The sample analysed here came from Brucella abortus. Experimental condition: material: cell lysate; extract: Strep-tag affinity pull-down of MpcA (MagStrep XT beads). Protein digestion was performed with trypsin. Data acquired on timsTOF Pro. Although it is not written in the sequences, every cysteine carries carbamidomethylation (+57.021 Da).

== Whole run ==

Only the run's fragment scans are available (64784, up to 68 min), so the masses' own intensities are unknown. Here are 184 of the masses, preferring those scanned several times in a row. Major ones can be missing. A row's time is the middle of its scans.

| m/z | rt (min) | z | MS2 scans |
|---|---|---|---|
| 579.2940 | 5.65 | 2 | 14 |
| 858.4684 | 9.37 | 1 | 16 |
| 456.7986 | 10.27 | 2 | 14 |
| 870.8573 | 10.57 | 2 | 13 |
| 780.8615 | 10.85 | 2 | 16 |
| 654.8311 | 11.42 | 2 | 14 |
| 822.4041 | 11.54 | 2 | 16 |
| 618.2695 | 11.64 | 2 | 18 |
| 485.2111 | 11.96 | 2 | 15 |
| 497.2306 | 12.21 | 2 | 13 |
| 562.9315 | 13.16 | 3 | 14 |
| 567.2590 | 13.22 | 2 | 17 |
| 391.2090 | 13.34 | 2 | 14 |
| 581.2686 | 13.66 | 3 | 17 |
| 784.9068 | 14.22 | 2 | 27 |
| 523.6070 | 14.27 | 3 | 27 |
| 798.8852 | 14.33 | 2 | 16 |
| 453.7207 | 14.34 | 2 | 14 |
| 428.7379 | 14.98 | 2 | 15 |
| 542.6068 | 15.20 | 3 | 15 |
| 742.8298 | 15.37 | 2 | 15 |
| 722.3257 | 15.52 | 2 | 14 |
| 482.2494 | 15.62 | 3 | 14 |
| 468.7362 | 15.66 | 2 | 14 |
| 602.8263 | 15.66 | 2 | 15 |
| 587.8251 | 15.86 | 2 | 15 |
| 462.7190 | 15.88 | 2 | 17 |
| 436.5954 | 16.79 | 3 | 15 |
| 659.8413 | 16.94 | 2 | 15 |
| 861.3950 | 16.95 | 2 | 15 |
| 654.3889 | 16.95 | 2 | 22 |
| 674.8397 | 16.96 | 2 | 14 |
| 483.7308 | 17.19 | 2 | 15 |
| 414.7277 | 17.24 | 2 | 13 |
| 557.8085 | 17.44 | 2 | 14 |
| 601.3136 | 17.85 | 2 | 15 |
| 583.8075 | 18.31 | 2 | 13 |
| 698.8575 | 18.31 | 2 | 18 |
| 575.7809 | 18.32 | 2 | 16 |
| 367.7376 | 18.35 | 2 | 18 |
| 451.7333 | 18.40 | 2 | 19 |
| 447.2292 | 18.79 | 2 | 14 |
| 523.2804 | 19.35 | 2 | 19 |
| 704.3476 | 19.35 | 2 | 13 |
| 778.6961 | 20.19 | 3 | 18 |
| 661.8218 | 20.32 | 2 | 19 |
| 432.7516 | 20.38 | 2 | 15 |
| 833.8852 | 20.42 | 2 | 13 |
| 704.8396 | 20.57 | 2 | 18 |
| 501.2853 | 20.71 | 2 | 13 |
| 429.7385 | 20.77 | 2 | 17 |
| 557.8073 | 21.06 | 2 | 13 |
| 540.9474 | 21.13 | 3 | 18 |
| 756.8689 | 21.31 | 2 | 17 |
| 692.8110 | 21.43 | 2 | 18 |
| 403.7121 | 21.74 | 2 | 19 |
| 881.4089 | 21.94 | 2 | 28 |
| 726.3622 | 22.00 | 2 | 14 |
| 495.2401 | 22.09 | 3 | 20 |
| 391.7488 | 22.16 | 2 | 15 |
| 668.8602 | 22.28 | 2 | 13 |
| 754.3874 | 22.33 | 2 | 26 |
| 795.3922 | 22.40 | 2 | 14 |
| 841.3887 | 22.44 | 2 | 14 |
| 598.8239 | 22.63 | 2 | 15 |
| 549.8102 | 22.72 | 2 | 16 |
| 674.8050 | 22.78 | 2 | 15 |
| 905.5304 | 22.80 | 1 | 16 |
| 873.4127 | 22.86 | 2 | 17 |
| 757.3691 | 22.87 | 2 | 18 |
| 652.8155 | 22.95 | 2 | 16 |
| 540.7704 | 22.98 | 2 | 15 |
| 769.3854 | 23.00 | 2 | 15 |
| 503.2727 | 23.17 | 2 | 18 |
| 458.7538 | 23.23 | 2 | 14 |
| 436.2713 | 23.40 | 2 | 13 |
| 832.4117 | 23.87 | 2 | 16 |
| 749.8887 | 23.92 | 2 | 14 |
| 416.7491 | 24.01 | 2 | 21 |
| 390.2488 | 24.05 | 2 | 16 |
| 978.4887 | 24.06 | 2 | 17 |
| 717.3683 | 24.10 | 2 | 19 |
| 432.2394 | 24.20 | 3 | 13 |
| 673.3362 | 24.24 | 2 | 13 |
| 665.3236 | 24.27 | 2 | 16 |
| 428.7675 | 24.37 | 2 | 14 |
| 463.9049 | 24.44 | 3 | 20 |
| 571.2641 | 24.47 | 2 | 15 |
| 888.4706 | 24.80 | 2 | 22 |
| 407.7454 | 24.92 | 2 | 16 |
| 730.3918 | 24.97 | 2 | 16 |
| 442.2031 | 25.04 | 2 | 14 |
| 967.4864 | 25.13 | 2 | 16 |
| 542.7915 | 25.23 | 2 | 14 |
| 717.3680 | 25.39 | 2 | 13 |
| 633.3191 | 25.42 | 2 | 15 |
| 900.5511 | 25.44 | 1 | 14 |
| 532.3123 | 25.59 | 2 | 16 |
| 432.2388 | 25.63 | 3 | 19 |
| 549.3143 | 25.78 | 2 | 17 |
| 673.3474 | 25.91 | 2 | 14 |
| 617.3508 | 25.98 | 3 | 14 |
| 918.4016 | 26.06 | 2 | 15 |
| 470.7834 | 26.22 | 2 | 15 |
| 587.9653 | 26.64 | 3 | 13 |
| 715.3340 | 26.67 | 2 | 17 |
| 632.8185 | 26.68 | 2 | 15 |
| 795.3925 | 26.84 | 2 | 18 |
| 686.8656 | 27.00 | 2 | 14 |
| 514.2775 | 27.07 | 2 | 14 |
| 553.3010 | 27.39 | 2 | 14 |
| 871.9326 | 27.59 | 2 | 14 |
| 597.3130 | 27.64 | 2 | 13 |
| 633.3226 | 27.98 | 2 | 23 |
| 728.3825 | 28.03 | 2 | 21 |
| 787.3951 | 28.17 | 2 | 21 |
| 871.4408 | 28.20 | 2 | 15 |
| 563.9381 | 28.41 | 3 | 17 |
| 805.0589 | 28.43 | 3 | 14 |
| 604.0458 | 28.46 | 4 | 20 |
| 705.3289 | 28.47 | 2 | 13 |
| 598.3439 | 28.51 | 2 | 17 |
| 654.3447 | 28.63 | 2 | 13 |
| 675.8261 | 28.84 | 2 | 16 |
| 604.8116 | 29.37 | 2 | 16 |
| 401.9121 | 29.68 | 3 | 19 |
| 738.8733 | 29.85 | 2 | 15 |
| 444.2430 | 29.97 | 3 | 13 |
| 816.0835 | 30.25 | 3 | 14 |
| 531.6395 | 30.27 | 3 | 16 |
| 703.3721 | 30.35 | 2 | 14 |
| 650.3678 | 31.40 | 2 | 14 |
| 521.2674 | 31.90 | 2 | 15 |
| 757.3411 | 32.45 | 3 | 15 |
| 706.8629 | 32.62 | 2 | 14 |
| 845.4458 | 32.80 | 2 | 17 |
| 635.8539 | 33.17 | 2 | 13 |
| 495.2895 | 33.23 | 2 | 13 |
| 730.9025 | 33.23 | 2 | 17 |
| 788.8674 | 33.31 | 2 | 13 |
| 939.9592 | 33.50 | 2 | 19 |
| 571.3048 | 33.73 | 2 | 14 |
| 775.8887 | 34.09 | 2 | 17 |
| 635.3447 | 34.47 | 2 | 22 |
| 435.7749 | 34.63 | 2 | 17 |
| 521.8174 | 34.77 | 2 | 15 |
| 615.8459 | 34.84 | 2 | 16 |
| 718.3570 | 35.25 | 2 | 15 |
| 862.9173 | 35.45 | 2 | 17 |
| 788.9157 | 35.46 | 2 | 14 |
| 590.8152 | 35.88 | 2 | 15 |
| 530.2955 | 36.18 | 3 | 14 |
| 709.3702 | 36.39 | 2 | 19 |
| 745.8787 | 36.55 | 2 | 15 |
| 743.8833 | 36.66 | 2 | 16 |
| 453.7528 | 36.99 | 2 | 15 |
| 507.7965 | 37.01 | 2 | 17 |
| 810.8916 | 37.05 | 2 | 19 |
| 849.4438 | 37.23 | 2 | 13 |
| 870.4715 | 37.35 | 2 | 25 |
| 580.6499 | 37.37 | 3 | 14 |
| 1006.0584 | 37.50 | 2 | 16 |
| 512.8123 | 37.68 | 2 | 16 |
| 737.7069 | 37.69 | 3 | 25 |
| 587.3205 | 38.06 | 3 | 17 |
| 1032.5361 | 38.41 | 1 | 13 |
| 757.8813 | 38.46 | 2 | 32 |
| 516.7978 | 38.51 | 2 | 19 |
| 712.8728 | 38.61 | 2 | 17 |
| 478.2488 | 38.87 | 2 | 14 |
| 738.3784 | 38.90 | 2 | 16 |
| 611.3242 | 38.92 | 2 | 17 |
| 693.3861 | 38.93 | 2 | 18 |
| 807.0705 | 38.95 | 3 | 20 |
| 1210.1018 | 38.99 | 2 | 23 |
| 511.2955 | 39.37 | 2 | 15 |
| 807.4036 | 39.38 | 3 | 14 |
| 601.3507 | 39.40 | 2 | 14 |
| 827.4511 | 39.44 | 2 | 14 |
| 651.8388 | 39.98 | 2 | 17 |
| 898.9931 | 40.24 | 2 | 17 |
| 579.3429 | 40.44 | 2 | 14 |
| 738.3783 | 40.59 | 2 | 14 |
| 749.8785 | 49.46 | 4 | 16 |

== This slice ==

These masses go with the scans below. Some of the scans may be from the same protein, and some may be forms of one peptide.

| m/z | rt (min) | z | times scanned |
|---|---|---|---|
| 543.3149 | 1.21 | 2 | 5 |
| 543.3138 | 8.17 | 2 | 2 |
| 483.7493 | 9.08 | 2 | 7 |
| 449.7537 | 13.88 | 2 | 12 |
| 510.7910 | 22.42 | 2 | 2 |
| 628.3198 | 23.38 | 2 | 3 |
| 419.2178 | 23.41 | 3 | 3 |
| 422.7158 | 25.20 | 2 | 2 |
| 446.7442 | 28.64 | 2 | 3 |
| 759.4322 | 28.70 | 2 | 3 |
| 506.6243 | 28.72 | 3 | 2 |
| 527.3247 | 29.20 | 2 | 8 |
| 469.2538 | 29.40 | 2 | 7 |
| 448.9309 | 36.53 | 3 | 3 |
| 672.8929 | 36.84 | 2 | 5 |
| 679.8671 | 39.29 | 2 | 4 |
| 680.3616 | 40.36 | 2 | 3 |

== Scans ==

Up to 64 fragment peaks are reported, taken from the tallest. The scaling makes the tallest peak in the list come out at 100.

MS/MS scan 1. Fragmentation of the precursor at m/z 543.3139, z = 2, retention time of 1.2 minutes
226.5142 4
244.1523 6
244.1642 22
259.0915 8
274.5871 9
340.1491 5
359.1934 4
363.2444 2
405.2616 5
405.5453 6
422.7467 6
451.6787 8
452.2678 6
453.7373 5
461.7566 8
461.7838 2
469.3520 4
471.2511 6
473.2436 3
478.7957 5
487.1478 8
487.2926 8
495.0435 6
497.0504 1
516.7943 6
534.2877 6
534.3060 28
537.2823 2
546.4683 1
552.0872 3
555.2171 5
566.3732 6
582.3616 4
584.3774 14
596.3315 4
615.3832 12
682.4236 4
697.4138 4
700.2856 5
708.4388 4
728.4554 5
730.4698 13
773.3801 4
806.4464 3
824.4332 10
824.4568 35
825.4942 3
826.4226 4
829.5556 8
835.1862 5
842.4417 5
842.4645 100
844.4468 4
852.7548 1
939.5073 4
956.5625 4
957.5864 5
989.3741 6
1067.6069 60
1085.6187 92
Sequence: EEVLKKDPK 99%
Assigned peaks: 244.1642 (y2+), 359.1934 (y3+), 487.2926 (y4+), 615.3832 (y5+), 728.4554 (y6+), 956.5625 (y8+), 478.7957 (y8++), 259.0915 (b2+), 471.2511 (b4+), 842.4645 (b7+), 939.5073 (b8+), 405.2616 (y7-H2O++), 340.1491 (b3-H2O+), 824.4568 (b7-H2O+), 461.7566 (b8-NH3++), 534.3060 (p-H2O++), 1085.6187 (p+), 469.3520 (internal VLKK)

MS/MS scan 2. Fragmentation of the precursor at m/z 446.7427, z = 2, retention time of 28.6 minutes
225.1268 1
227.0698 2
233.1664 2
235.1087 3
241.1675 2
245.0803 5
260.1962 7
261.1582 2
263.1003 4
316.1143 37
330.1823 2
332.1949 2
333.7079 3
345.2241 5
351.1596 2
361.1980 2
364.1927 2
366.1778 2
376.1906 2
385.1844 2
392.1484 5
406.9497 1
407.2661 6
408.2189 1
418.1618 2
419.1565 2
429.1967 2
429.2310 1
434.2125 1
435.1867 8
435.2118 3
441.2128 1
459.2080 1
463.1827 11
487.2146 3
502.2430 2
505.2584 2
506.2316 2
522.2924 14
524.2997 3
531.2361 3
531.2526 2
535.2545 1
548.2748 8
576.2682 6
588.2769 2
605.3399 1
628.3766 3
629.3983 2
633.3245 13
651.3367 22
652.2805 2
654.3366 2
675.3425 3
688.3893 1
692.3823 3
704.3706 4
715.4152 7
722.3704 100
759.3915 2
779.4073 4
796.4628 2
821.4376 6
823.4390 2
Sequence: AVAEDFLK 99%
Assigned peaks: 260.1962 (y2+), 407.2661 (y3+), 522.2924 (y4+), 651.3367 (y5+), 722.3704 (y6+), 821.4376 (y7+), 505.2584 (y4-NH3+), 633.3245 (y5-H2O+), 704.3706 (y6-H2O+), 233.1664 (internal FL-CO), 235.1087 (internal DF-CO), 261.1582 (internal FL), 263.1003 (internal DF), 316.1143 (internal AED), 463.1827 (internal AEDF)
Another precursor seems to contribute: LSSLM[+15.9949]GIR, 2+, precursor 446.75. Ions: 345.2241 (y3+), 548.2748 (b5+), 605.3399 (y5+), 779.4073 (y7+)

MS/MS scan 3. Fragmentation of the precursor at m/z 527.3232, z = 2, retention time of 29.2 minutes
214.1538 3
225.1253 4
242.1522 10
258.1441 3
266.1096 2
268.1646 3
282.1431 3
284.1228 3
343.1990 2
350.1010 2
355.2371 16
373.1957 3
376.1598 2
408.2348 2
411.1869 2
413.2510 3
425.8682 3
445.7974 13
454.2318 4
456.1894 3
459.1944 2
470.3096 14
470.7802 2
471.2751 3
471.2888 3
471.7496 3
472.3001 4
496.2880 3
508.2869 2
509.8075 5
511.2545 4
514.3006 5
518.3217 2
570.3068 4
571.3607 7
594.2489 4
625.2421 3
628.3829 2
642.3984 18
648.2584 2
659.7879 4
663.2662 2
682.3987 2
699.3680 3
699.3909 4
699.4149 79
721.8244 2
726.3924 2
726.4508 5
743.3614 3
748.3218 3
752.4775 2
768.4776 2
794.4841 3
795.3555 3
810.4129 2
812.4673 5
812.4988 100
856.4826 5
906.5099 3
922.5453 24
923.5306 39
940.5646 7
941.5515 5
Sequence: IQLGATPVVR 99%
Assigned peaks: 470.3096 (y4+), 571.3607 (y5+), 642.3984 (y6+), 699.4149 (y7+), 812.4988 (y8+), 940.5646 (y9+), 470.7802 (y9++), 242.1522 (b2+), 355.2371 (b3+), 682.3987 (y7-NH3+), 794.4841 (y8-H2O+), 922.5453 (y9-H2O+), 923.5306 (y9-NH3+), 225.1253 (b2-NH3+), 214.1538 (a2+), 518.3217 (p-H2O++), 343.1990 (internal LGAT)

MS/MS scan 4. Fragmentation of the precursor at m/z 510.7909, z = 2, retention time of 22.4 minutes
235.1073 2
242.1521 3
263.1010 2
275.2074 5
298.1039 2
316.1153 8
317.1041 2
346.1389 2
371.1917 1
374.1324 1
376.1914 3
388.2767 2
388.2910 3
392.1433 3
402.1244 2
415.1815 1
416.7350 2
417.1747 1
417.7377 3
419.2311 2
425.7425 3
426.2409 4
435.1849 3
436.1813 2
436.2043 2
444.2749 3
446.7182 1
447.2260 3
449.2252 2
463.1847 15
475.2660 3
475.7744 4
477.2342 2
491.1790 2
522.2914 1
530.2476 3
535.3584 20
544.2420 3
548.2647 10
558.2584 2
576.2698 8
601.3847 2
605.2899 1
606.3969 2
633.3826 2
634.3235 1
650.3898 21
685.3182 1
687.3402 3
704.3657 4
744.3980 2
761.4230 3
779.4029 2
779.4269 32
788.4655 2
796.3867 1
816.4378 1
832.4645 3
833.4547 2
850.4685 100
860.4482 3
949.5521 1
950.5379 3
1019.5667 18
Compared with scan 2, this peptide measures about 128.10 Da heavier. Shifted by that mass: that scan's y2+ to 388.2910 (y3+ here), y3+ to 535.3584 (y4+ here), y4+ to 650.3898 (y5+ here), y5+ to 779.4269 (y6+ here), y6+ to 850.4685 (y7+ here).
Sequence: AVAEDFLKK 99%
Assigned peaks: 275.2074 (y2+), 388.2910 (y3+), 535.3584 (y4+), 650.3898 (y5+), 779.4269 (y6+), 850.4685 (y7+), 425.7425 (y7++), 949.5521 (y8+), 475.2660 (y8++), 242.1521 (b3+), 371.1917 (b4+), 761.4230 (y6-H2O+), 832.4645 (y7-H2O+), 833.4547 (y7-NH3+), 416.7350 (y7-H2O++), 235.1073 (internal DF-CO), 263.1010 (internal DF), 298.1039 (internal AED-H2O), 316.1153 (internal AED), 374.1324 (internal EDF-H2O), 392.1433 (internal EDF), 415.1815 (internal VAED), 463.1847 (internal AEDF)

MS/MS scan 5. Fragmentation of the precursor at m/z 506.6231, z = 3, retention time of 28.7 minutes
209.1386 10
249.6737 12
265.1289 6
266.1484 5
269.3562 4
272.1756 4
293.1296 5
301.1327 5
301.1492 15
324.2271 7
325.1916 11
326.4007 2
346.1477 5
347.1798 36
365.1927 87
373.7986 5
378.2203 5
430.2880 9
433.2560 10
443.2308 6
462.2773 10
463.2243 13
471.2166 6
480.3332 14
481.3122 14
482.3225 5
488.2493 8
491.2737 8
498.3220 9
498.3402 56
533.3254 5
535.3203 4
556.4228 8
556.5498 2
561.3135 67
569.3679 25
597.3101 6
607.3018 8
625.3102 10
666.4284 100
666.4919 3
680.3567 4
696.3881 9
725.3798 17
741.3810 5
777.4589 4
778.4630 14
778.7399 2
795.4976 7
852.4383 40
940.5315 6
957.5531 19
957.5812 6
Sequence: HVQPVYQPAPIIR 90%
Assigned peaks: 498.3402 (y4+), 249.6737 (y4++), 666.4284 (y6+), 957.5531 (y8+), 365.1927 (b3+), 561.3135 (b5+), 852.4383 (b7+), 481.3122 (y4-NH3+), 777.4589 (y7-NH3+), 940.5315 (y8-NH3+), 347.1798 (b3-H2O+), 209.1386 (a2+), 266.1484 (internal PAP), 324.2271 (internal PII), 488.2493 (internal QPVY)

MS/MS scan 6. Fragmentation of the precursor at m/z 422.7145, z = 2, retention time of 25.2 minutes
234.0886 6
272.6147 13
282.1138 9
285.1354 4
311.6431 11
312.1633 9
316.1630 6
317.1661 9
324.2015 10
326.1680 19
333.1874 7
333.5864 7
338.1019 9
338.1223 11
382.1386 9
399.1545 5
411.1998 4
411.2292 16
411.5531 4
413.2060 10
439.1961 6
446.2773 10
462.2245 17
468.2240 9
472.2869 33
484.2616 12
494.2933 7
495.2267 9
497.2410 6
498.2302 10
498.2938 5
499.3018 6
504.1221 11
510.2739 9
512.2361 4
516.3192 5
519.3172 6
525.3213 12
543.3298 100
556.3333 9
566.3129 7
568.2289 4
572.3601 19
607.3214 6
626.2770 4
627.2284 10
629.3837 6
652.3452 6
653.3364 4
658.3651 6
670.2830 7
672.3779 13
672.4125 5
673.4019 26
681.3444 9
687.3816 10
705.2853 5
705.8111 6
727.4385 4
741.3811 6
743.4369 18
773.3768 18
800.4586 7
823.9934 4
Sequence: ADDPLWK 99%
Assigned peaks: 333.1874 (y2+), 446.2773 (y3+), 543.3298 (y4+), 658.3651 (y5+), 773.3768 (y6+), 399.1545 (b4+), 512.2361 (b5+), 316.1630 (y2-NH3+), 525.3213 (y4-H2O+)

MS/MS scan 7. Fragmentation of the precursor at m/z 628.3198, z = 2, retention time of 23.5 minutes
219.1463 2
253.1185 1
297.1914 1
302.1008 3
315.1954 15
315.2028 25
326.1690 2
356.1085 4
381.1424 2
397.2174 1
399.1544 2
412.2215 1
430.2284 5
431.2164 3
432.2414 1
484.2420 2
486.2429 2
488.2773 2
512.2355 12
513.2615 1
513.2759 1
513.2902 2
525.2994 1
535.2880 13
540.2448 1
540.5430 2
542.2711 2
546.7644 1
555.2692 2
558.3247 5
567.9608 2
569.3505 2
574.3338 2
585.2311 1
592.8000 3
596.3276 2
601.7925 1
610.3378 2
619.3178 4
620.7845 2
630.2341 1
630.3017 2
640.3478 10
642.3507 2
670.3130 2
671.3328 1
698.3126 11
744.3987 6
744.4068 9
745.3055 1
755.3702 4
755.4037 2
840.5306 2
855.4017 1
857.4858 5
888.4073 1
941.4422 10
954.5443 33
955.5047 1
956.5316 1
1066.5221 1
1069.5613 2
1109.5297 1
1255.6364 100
Relative to scan 6, the neutral mass is about 411.21 Da heavier. Shared peaks include that scan's b4+ and b5+. Moved by the same mass: that scan's y2+ to 744.4068 (y6+ here), y3+ to 857.4858 (y7+ here), y4+ to 954.5443 (y8+ here), y5+ to 1069.5613 (y9+ here).
Sequence: ADDPLWKDPAK 99%
Assigned peaks: 315.2028 (y3+), 430.2284 (y4+), 558.3247 (y5+), 744.4068 (y6+), 857.4858 (y7+), 954.5443 (y8+), 1069.5613 (y9+), 535.2880 (y9++), 592.8000 (y10++), 302.1008 (b3+), 399.1544 (b4+), 512.2355 (b5+), 698.3126 (b6+), 941.4422 (b8+), 1109.5297 (b10+), 555.2692 (b10++), 297.1914 (y3-H2O+), 412.2215 (y4-H2O+), 381.1424 (b4-H2O+), 484.2420 (a5+), 619.3178 (p-H2O++), 1255.6364 (p+), 326.1690 (internal DPL), 640.3478 (internal PLWKD)

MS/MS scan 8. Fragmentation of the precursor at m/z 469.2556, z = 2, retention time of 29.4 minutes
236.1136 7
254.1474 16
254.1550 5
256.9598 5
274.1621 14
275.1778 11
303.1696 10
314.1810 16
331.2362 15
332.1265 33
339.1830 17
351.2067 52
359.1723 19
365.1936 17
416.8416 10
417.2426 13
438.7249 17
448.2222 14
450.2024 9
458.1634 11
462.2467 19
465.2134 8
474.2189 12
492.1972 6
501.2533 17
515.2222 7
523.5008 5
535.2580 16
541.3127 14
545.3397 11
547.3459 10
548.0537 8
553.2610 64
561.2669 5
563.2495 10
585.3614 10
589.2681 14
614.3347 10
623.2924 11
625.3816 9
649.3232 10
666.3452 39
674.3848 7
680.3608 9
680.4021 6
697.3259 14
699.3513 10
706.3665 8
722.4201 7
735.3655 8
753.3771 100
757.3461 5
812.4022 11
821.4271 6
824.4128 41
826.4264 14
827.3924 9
Sequence: LASLSDFGK 99%
Assigned peaks: 553.2610 (y5+), 666.3452 (y6+), 753.3771 (y7+), 824.4128 (y8+), 448.2222 (y4-H2O+), 649.3232 (y6-NH3+), 735.3655 (y7-H2O+), 254.1474 (b3-H2O+)

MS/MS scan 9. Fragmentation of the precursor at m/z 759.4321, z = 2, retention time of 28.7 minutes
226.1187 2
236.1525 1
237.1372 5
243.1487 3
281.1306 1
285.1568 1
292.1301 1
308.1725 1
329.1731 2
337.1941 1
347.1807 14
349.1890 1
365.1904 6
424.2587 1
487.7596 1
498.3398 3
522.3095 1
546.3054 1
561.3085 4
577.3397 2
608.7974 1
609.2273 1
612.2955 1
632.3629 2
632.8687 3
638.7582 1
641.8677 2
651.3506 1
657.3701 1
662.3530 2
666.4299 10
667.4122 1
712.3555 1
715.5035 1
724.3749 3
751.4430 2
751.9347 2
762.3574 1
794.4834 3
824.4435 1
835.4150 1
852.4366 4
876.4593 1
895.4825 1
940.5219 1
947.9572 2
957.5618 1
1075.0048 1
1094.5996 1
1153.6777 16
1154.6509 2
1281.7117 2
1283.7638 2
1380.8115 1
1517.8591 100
Same neutral mass as scan 5, in a different charge state and at about the same time. The peaks in common include that scan's b3+, b5+, b7+, y4+, y6+ and y8+.
Sequence: HVQPVYQPAPIIR 99%
Assigned peaks: 498.3398 (y4+), 666.4299 (y6+), 794.4834 (y7+), 957.5618 (y8+), 1153.6777 (y10+), 577.3397 (y10++), 1281.7117 (y11+), 1380.8115 (y12+), 237.1372 (b2+), 365.1904 (b3+), 561.3085 (b5+), 724.3749 (b6+), 852.4366 (b7+), 940.5219 (y8-NH3+), 632.8687 (y11-NH3++), 347.1807 (b3-H2O+), 835.4150 (b7-NH3+), 337.1941 (a3+), 824.4435 (a7+), 1517.8591 (p+), 424.2587 (internal VQPV)

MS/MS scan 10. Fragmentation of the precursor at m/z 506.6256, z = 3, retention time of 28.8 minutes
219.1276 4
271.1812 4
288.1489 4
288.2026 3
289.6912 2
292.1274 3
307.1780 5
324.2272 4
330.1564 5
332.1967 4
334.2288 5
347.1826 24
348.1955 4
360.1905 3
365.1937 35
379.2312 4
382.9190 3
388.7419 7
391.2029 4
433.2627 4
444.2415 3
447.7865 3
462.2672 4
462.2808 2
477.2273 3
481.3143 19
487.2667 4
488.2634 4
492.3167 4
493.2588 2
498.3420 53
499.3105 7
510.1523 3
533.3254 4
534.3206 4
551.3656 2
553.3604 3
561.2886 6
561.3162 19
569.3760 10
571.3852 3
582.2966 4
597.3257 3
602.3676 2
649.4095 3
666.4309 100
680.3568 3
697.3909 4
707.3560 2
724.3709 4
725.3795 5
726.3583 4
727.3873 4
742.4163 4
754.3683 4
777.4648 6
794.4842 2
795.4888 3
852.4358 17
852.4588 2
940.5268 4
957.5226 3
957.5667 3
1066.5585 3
Same neutral mass as scan 9, in a different charge state and at about the same time. The peaks in common include that scan's b3+, b5+, b6+, b7+, y4+, y6+, y7+ and y8+.
Sequence: HVQPVYQPAPIIR 99%
Assigned peaks: 288.2026 (y2+), 498.3420 (y4+), 569.3760 (y5+), 666.4309 (y6+), 794.4842 (y7+), 957.5667 (y8+), 365.1937 (b3+), 561.3162 (b5+), 724.3709 (b6+), 852.4358 (b7+), 271.1812 (y2-NH3+), 481.3143 (y4-NH3+), 649.4095 (y6-NH3+), 777.4648 (y7-NH3+), 940.5268 (y8-NH3+), 219.1276 (b2-H2O+), 347.1826 (b3-H2O+), 444.2415 (b4-H2O+), 707.3560 (b6-NH3+), 292.1274 (internal YQ), 324.2272 (internal PII), 360.1905 (internal PVY), 379.2312 (internal PAPI), 492.3167 (internal PAPII)

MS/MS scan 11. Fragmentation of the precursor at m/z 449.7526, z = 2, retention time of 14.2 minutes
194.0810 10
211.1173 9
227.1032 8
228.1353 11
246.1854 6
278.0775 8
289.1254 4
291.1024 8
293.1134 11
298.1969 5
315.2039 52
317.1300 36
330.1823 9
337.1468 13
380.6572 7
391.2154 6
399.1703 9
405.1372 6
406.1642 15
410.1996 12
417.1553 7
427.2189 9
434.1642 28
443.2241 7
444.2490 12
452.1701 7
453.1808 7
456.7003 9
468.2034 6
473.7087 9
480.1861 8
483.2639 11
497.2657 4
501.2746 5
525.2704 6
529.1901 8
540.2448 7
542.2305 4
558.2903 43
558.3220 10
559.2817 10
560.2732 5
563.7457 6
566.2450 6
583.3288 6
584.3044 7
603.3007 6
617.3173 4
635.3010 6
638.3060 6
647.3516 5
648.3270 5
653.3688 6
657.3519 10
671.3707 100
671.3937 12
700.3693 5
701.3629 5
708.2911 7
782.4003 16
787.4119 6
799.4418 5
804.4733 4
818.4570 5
Sequence: VQLGGEPAK 99%
Assigned peaks: 315.2039 (y3+), 444.2490 (y4+), 501.2746 (y5+), 558.2903 (y6+), 671.3707 (y7+), 799.4418 (y8+), 228.1353 (b2+), 584.3044 (b6+), 427.2189 (y4-NH3+), 483.2639 (y5-H2O+), 653.3688 (y7-H2O+), 782.4003 (y8-NH3+), 391.2154 (y8-H2O++), 227.1032 (internal EP)

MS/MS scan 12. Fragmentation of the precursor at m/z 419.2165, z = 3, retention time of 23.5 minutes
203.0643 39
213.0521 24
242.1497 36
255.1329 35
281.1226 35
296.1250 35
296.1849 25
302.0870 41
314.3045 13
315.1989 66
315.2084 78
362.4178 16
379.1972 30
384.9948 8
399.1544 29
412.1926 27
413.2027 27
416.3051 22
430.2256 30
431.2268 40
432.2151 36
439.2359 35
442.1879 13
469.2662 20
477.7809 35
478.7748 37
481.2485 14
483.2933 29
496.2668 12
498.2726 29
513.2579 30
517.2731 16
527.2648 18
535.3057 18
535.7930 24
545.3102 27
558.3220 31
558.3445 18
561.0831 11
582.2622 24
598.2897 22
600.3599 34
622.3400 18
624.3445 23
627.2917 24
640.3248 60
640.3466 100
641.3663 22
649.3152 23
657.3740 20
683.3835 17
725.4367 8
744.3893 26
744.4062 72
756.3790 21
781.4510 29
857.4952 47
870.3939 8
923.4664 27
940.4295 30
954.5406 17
The same neutral mass as scan 7, at another charge and at about the same time. Shared peaks include scan 7's b4+, y3+, y4+, y5+, y6+, y7+ and y8+.
Sequence: ADDPLWKDPAK 99%
Assigned peaks: 315.1989 (y3+), 430.2256 (y4+), 558.3220 (y5+), 744.4062 (y6+), 857.4952 (y7+), 954.5406 (y8+), 477.7809 (y8++), 399.1544 (b4+), 413.2027 (y4-NH3+), 469.2662 (y8-NH3++), 527.2648 (internal WKDP), 640.3466 (internal PLWKD)

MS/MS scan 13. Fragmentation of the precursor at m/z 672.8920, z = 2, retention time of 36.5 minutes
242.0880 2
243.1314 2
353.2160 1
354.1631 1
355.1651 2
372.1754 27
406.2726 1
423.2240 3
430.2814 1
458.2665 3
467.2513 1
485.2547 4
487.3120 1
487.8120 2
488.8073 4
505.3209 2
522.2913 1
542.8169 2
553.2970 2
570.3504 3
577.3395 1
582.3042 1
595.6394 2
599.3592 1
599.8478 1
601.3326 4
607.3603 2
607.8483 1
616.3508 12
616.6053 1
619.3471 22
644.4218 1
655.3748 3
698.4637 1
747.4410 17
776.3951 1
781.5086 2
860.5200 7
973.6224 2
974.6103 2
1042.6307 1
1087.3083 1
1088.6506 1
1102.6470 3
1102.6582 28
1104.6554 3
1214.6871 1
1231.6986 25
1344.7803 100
Sequence: IEELLKPVFEK 99%
Assigned peaks: 423.2240 (y3+), 522.2913 (y4+), 619.3471 (y5+), 747.4410 (y6+), 860.5200 (y7+), 973.6224 (y8+), 487.3120 (y8++), 1102.6470 (y9+), 1231.6986 (y10+), 616.3508 (y10++), 243.1314 (b2+), 372.1754 (b3+), 485.2547 (b4+), 599.8478 (b10++), 601.3326 (y5-H2O+), 542.8169 (y9-H2O++), 1214.6871 (y10-NH3+), 607.8483 (y10-NH3++), 354.1631 (b3-H2O+), 467.2513 (b4-H2O+), 1344.7803 (p+), 487.8120 (y8++ iso1)

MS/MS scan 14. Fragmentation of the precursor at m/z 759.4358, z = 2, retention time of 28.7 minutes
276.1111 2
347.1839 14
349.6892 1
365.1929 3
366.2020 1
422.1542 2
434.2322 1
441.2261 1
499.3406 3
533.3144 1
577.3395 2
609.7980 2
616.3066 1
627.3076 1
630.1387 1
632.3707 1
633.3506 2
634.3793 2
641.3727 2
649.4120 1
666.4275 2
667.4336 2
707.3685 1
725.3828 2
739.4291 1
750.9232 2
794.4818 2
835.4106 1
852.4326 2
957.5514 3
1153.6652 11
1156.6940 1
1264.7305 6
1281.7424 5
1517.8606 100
Same neutral mass as scan 10, at another charge and at about the same time. Shared peaks include that scan's b3+, b7+, y6+, y7+ and y8+.
Sequence: HVQPVYQPAPIIR 90%
Assigned peaks: 666.4275 (y6+), 794.4818 (y7+), 957.5514 (y8+), 1153.6652 (y10+), 577.3395 (y10++), 1281.7424 (y11+), 641.3727 (y11++), 365.1929 (b3+), 852.4326 (b7+), 649.4120 (y6-NH3+), 347.1839 (b3-H2O+), 835.4106 (b7-NH3+), 750.9232 (p-NH3++), 1517.8606 (p+)

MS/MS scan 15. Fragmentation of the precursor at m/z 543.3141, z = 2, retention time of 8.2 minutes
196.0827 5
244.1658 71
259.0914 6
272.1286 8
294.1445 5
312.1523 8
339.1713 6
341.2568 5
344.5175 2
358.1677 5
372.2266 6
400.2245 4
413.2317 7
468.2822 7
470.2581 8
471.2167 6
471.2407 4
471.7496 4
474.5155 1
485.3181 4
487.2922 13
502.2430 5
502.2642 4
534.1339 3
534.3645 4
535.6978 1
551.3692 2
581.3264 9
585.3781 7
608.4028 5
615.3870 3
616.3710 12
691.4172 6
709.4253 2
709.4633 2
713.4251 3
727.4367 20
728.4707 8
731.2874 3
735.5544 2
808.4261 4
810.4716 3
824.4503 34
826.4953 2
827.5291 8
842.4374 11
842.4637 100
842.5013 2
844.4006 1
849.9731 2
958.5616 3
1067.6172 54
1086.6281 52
The same precursor as scan 1, but 7 min later. Shared peaks include that scan's b2+, b4+, b7+, y2+, y4+, y5+ and y6+.
Sequence: EEVLKKDPK 99%
Assigned peaks: 244.1658 (y2+), 487.2922 (y4+), 615.3870 (y5+), 728.4707 (y6+), 827.5291 (y7+), 259.0914 (b2+), 358.1677 (b3+), 471.2407 (b4+), 727.4367 (b6+), 842.4637 (b7+), 470.2581 (b8++), 581.3264 (b5-H2O+), 709.4253 (b6-H2O+), 824.4503 (b7-H2O+), 341.2568 (internal VLK), 372.2266 (internal KKD)

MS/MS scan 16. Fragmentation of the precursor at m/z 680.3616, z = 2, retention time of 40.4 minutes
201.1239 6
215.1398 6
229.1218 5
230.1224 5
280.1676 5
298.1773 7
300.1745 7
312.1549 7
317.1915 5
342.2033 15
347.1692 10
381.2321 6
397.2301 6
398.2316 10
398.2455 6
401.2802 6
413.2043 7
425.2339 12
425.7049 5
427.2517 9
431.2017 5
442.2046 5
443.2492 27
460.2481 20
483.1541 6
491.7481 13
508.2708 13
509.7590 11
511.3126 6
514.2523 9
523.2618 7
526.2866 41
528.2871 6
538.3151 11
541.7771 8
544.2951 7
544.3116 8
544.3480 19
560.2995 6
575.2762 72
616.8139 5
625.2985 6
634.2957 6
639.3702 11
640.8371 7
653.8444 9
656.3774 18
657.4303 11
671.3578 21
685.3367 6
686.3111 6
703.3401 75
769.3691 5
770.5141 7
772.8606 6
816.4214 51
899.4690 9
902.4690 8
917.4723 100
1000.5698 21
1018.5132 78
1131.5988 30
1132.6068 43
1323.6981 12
Sequence: LDLTTLQDLN[+0.9840]GR 90%
Assigned peaks: 347.1692 (y3+), 460.2481 (y4+), 575.2762 (y5+), 703.3401 (y6+), 816.4214 (y7+), 917.4723 (y8+), 1018.5132 (y9+), 509.7590 (y9++), 1131.5988 (y10+), 229.1218 (b2+), 342.2033 (b3+), 443.2492 (b4+), 544.2951 (b5+), 685.3367 (y6-H2O+), 686.3111 (y6-NH3+), 899.4690 (y8-H2O+), 425.2339 (b4-H2O+), 526.2866 (b5-H2O+), 639.3702 (b6-H2O+), 201.1239 (a2+), 671.3578 (p-H2O++), 215.1398 (internal LT)

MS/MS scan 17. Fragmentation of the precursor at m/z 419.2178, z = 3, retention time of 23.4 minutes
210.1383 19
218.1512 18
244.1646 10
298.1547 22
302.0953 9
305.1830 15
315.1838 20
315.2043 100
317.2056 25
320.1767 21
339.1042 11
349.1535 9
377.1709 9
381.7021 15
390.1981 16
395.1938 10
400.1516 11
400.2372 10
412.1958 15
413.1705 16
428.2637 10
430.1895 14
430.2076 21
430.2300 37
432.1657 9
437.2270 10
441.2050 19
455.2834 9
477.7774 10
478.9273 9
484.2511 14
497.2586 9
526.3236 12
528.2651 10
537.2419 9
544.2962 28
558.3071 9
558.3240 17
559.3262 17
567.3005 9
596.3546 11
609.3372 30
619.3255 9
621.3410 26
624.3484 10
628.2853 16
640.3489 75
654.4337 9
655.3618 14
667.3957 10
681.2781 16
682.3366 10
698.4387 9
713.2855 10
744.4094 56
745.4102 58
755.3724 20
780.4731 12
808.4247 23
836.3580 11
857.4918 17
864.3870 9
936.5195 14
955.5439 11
The same precursor as scan 12 and at about the same time. The peaks in common include scan 12's y3+, y4+, y5+, y6+, y7+ and y8++.
Sequence: ADDPLWKDPAK 99%
Assigned peaks: 218.1512 (y2+), 315.2043 (y3+), 430.2300 (y4+), 558.3240 (y5+), 744.4094 (y6+), 857.4918 (y7+), 477.7774 (y8++), 302.0953 (b3+), 936.5195 (y8-H2O+), 430.2076 (internal WKD), 640.3489 (internal PLWKD)

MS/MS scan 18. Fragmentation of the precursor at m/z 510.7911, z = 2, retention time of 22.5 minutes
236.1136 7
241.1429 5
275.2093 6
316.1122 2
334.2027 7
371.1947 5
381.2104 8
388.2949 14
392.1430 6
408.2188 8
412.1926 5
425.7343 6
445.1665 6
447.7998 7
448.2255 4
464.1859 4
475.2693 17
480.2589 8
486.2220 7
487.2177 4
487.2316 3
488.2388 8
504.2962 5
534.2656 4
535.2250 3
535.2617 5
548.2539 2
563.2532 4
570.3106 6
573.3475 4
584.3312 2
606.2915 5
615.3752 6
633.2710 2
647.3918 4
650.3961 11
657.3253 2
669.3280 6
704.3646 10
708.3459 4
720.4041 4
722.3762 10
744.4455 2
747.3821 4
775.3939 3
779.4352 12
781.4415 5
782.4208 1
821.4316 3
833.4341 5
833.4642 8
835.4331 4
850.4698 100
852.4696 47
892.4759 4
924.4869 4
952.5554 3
Same precursor as scan 4 and at about the same time. Shared peaks include that scan's b4+, y2+, y3+, y5+, y6+, y7+, y7++ and y8++.
Sequence: AVAEDFLKK 99%
Assigned peaks: 275.2093 (y2+), 388.2949 (y3+), 650.3961 (y5+), 779.4352 (y6+), 850.4698 (y7+), 425.7343 (y7++), 475.2693 (y8++), 371.1947 (b4+), 486.2220 (b5+), 381.2104 (y6-H2O++), 833.4341 (y7-NH3+)

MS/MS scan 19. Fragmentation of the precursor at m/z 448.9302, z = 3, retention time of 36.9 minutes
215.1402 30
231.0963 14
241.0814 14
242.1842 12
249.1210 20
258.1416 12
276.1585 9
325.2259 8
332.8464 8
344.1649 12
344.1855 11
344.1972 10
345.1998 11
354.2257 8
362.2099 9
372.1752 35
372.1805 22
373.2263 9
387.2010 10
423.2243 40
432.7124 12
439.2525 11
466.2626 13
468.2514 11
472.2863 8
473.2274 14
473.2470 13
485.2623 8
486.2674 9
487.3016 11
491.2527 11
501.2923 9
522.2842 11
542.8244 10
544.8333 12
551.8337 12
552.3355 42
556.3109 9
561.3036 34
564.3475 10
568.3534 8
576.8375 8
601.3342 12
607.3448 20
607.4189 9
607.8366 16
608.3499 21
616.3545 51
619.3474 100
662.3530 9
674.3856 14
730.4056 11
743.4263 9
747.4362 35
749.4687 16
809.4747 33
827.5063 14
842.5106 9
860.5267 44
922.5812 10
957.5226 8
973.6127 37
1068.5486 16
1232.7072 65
The same neutral mass as scan 13, in a different charge state and at about the same time. Recurring here: scan 13's y3+, y4+, y5+, y6+, y7+, y8+, y8++ and y10++.
Sequence: IEELLKPVFEK 99%
Assigned peaks: 276.1585 (y2+), 423.2243 (y3+), 522.2842 (y4+), 619.3474 (y5+), 747.4362 (y6+), 860.5267 (y7+), 973.6127 (y8+), 487.3016 (y8++), 551.8337 (y9++), 616.3545 (y10++), 372.1752 (b3+), 485.2623 (b4+), 258.1416 (y2-H2O+), 601.3342 (y5-H2O+), 730.4056 (y6-NH3+), 842.5106 (y7-H2O+), 542.8244 (y9-H2O++), 607.3448 (y10-H2O++), 607.8366 (y10-NH3++), 215.1402 (a2+), 344.1855 (a3+), 325.2259 (internal KPV), 344.1972 (internal PVF)

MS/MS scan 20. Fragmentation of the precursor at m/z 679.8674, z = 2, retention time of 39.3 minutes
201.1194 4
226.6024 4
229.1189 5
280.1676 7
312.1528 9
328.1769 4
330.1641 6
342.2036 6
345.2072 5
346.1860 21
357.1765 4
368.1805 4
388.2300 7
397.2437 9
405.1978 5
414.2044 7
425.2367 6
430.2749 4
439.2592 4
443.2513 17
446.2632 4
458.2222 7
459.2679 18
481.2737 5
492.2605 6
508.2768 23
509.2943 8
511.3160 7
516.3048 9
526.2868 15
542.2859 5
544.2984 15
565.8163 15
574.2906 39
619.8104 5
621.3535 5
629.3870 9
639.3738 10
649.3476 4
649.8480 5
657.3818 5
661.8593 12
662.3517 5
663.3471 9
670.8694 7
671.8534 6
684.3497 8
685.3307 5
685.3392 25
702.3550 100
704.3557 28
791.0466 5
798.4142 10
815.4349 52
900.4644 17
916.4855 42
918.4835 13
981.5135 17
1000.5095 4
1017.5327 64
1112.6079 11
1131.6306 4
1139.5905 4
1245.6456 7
Relative to scan 16, the neutral mass is about 0.99 Da lighter. Recurring here: that scan's b2+, b3+, b4+ and b5+. Moved by the same mass: scan 16's y3+ to 346.1860, y4+ to 459.2679, y5+ to 574.2906, y6+ to 702.3550, y7+ to 815.4349.
Sequence: LDLTTLQDLNGR 99%
Assigned peaks: 346.1860 (y3+), 459.2679 (y4+), 574.2906 (y5+), 702.3550 (y6+), 815.4349 (y7+), 916.4855 (y8+), 1017.5327 (y9+), 565.8163 (y10++), 1245.6456 (y11+), 229.1189 (b2+), 342.2036 (b3+), 443.2513 (b4+), 544.2984 (b5+), 657.3818 (b6+), 900.4644 (b8+), 684.3497 (y6-H2O+), 685.3307 (y6-NH3+), 798.4142 (y7-NH3+), 1000.5095 (y9-NH3+), 1112.6079 (y10-H2O+), 425.2367 (b4-H2O+), 526.2868 (b5-H2O+), 639.3738 (b6-H2O+), 516.3048 (a5+), 629.3870 (a6+), 670.8694 (p-H2O++), 330.1641 (internal DLT), 357.1765 (internal LQD), 458.2222 (internal TLQD)

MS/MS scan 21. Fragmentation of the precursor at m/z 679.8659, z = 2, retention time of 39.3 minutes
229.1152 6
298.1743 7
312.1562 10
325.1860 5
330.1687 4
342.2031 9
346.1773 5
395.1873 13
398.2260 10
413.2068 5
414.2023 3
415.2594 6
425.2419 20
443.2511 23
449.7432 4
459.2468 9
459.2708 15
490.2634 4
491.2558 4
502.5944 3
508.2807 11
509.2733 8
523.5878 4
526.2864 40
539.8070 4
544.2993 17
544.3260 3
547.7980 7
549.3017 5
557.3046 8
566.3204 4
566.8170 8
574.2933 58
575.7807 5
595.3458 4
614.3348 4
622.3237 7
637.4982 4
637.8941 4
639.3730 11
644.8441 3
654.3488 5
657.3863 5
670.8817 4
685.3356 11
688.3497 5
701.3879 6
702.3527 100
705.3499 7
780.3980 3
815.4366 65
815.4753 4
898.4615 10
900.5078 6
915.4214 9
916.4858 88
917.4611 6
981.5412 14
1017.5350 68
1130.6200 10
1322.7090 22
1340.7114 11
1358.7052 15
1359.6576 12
Same precursor as scan 20 and at about the same time. The peaks in common include that scan's b6+, y3+, y4+, y5+, y6+, y7+, y8+ and y9+.
Sequence: LDLTTLQDLNGR 99%
Assigned peaks: 346.1773 (y3+), 459.2708 (y4+), 574.2933 (y5+), 702.3527 (y6+), 815.4366 (y7+), 916.4858 (y8+), 1017.5350 (y9+), 509.2733 (y9++), 1130.6200 (y10+), 229.1152 (b2+), 342.2031 (b3+), 443.2511 (b4+), 544.2993 (b5+), 657.3863 (b6+), 685.3356 (y6-NH3+), 898.4615 (y8-H2O+), 449.7432 (y8-H2O++), 557.3046 (y10-NH3++), 425.2419 (b4-H2O+), 526.2864 (b5-H2O+), 639.3730 (b6-H2O+), 415.2594 (a4+), 312.1562 (internal DLT-H2O), 330.1687 (internal DLT)

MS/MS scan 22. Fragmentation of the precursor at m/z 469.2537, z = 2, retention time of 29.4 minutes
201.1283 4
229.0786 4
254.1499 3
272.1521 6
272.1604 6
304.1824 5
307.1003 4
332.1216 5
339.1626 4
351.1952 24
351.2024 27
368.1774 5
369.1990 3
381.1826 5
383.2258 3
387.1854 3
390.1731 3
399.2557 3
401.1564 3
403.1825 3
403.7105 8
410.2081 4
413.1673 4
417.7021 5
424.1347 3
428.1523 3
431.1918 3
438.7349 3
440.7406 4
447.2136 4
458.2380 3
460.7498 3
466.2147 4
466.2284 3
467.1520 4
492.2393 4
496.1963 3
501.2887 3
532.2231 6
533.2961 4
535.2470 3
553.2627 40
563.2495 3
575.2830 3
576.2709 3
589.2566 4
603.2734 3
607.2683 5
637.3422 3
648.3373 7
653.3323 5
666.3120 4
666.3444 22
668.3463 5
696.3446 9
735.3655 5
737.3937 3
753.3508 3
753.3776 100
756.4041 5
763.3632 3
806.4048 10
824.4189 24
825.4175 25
Same precursor as scan 8 and at about the same time. Recurring here: scan 8's y5+, y6+, y7+ and y8+.
Sequence: LASLSDFGK 99%
Assigned peaks: 351.2024 (y3+), 466.2284 (y4+), 553.2627 (y5+), 666.3444 (y6+), 753.3776 (y7+), 824.4189 (y8+), 272.1604 (b3+), 535.2470 (y5-H2O+), 648.3373 (y6-H2O+), 735.3655 (y7-H2O+), 806.4048 (y8-H2O+), 403.7105 (y8-H2O++), 254.1499 (b3-H2O+), 403.1825 (internal SLSD), 825.4175 (y8+ iso1)

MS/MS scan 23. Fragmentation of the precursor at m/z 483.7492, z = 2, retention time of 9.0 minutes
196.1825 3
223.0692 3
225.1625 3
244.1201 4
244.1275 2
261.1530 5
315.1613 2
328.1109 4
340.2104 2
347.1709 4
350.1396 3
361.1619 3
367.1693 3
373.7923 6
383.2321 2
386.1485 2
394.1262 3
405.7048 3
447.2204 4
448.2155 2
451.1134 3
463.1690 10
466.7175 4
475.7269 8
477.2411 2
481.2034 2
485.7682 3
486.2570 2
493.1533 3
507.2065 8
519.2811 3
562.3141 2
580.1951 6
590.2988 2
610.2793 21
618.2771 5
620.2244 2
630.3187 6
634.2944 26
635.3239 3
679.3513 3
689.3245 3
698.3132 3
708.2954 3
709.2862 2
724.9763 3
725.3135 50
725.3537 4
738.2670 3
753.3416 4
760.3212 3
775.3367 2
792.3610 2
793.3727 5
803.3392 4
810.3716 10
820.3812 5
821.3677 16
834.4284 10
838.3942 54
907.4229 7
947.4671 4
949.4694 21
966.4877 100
Sequence: KLDYDANK 99%
Assigned peaks: 261.1530 (y2+), 447.2204 (y4+), 610.2793 (y5+), 725.3135 (y6+), 838.3942 (y7+), 820.3812 (b7+), 244.1275 (y2-NH3+), 315.1613 (y3-NH3+), 708.2954 (y6-NH3+), 821.3677 (y7-NH3+), 225.1625 (b2-NH3+), 618.2771 (b5-NH3+), 689.3245 (b6-NH3+), 966.4877 (p+), 394.1262 (internal DYD), 507.2065 (internal LDYD)

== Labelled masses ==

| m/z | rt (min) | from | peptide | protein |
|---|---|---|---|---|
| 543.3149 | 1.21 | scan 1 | EEVLKKDPK | ABC transporter, periplasmic substrate-binding protein, hypothetical (Q57FF5) |
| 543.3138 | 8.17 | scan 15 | EEVLKKDPK | ABC transporter, periplasmic substrate-binding protein, hypothetical (Q57FF5) |
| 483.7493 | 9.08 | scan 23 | KLDYDANK | ABC transporter, periplasmic substrate-binding protein, hypothetical (Q57FF5) |
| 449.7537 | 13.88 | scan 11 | VQLGGEPAK | ABC transporter, periplasmic substrate-binding protein, hypothetical (Q57FF5) |
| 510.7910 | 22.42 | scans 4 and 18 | AVAEDFLKK | ABC transporter, periplasmic substrate-binding protein, hypothetical (Q57FF5) |
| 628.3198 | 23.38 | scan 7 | ADDPLWKDPAK | ABC transporter, periplasmic substrate-binding protein, hypothetical (Q57FF5) |
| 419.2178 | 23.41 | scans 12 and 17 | ADDPLWKDPAK | ABC transporter, periplasmic substrate-binding protein, hypothetical (Q57FF5) |
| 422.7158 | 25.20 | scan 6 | ADDPLWK | ABC transporter, periplasmic substrate-binding protein, hypothetical (Q57FF5) |
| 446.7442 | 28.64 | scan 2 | AVAEDFLK | ABC transporter, periplasmic substrate-binding protein, hypothetical (Q57FF5) |
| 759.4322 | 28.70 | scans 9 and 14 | HVQPVYQPAPIIR | ABC transporter, periplasmic substrate-binding protein, hypothetical (Q57FF5) |
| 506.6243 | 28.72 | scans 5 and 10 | HVQPVYQPAPIIR | ABC transporter, periplasmic substrate-binding protein, hypothetical (Q57FF5) |
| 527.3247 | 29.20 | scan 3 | IQLGATPVVR | ABC transporter, periplasmic substrate-binding protein, hypothetical (Q57FF5) |
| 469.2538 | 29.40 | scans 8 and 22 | LASLSDFGK | ABC transporter, periplasmic substrate-binding protein, hypothetical (Q57FF5) |
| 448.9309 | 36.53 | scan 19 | IEELLKPVFEK | ABC transporter, periplasmic substrate-binding protein, hypothetical (Q57FF5) |
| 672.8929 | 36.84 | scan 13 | IEELLKPVFEK | ABC transporter, periplasmic substrate-binding protein, hypothetical (Q57FF5) |
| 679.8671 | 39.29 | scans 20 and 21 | LDLTTLQDLNGR | ABC transporter, periplasmic substrate-binding protein, hypothetical (Q57FF5) |
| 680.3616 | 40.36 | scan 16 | LDLTTLQDLN[+0.9840]GR | ABC transporter, periplasmic substrate-binding protein, hypothetical (Q57FF5) |

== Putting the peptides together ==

- Scans 1, 2, 3, 4, 5, 6, 7, 8, 9, 10, 11, 12, 13, 14, 15, 16, 17, 18, 19, 20, 21, 22 and 23: 12 peptides of ABC transporter, periplasmic substrate-binding protein, hypothetical (BruAb1_0220, Q57FF5). These scans cover residues 58-67, 92-102, 109-116, 143-151 and 237-299 of its 304 residues.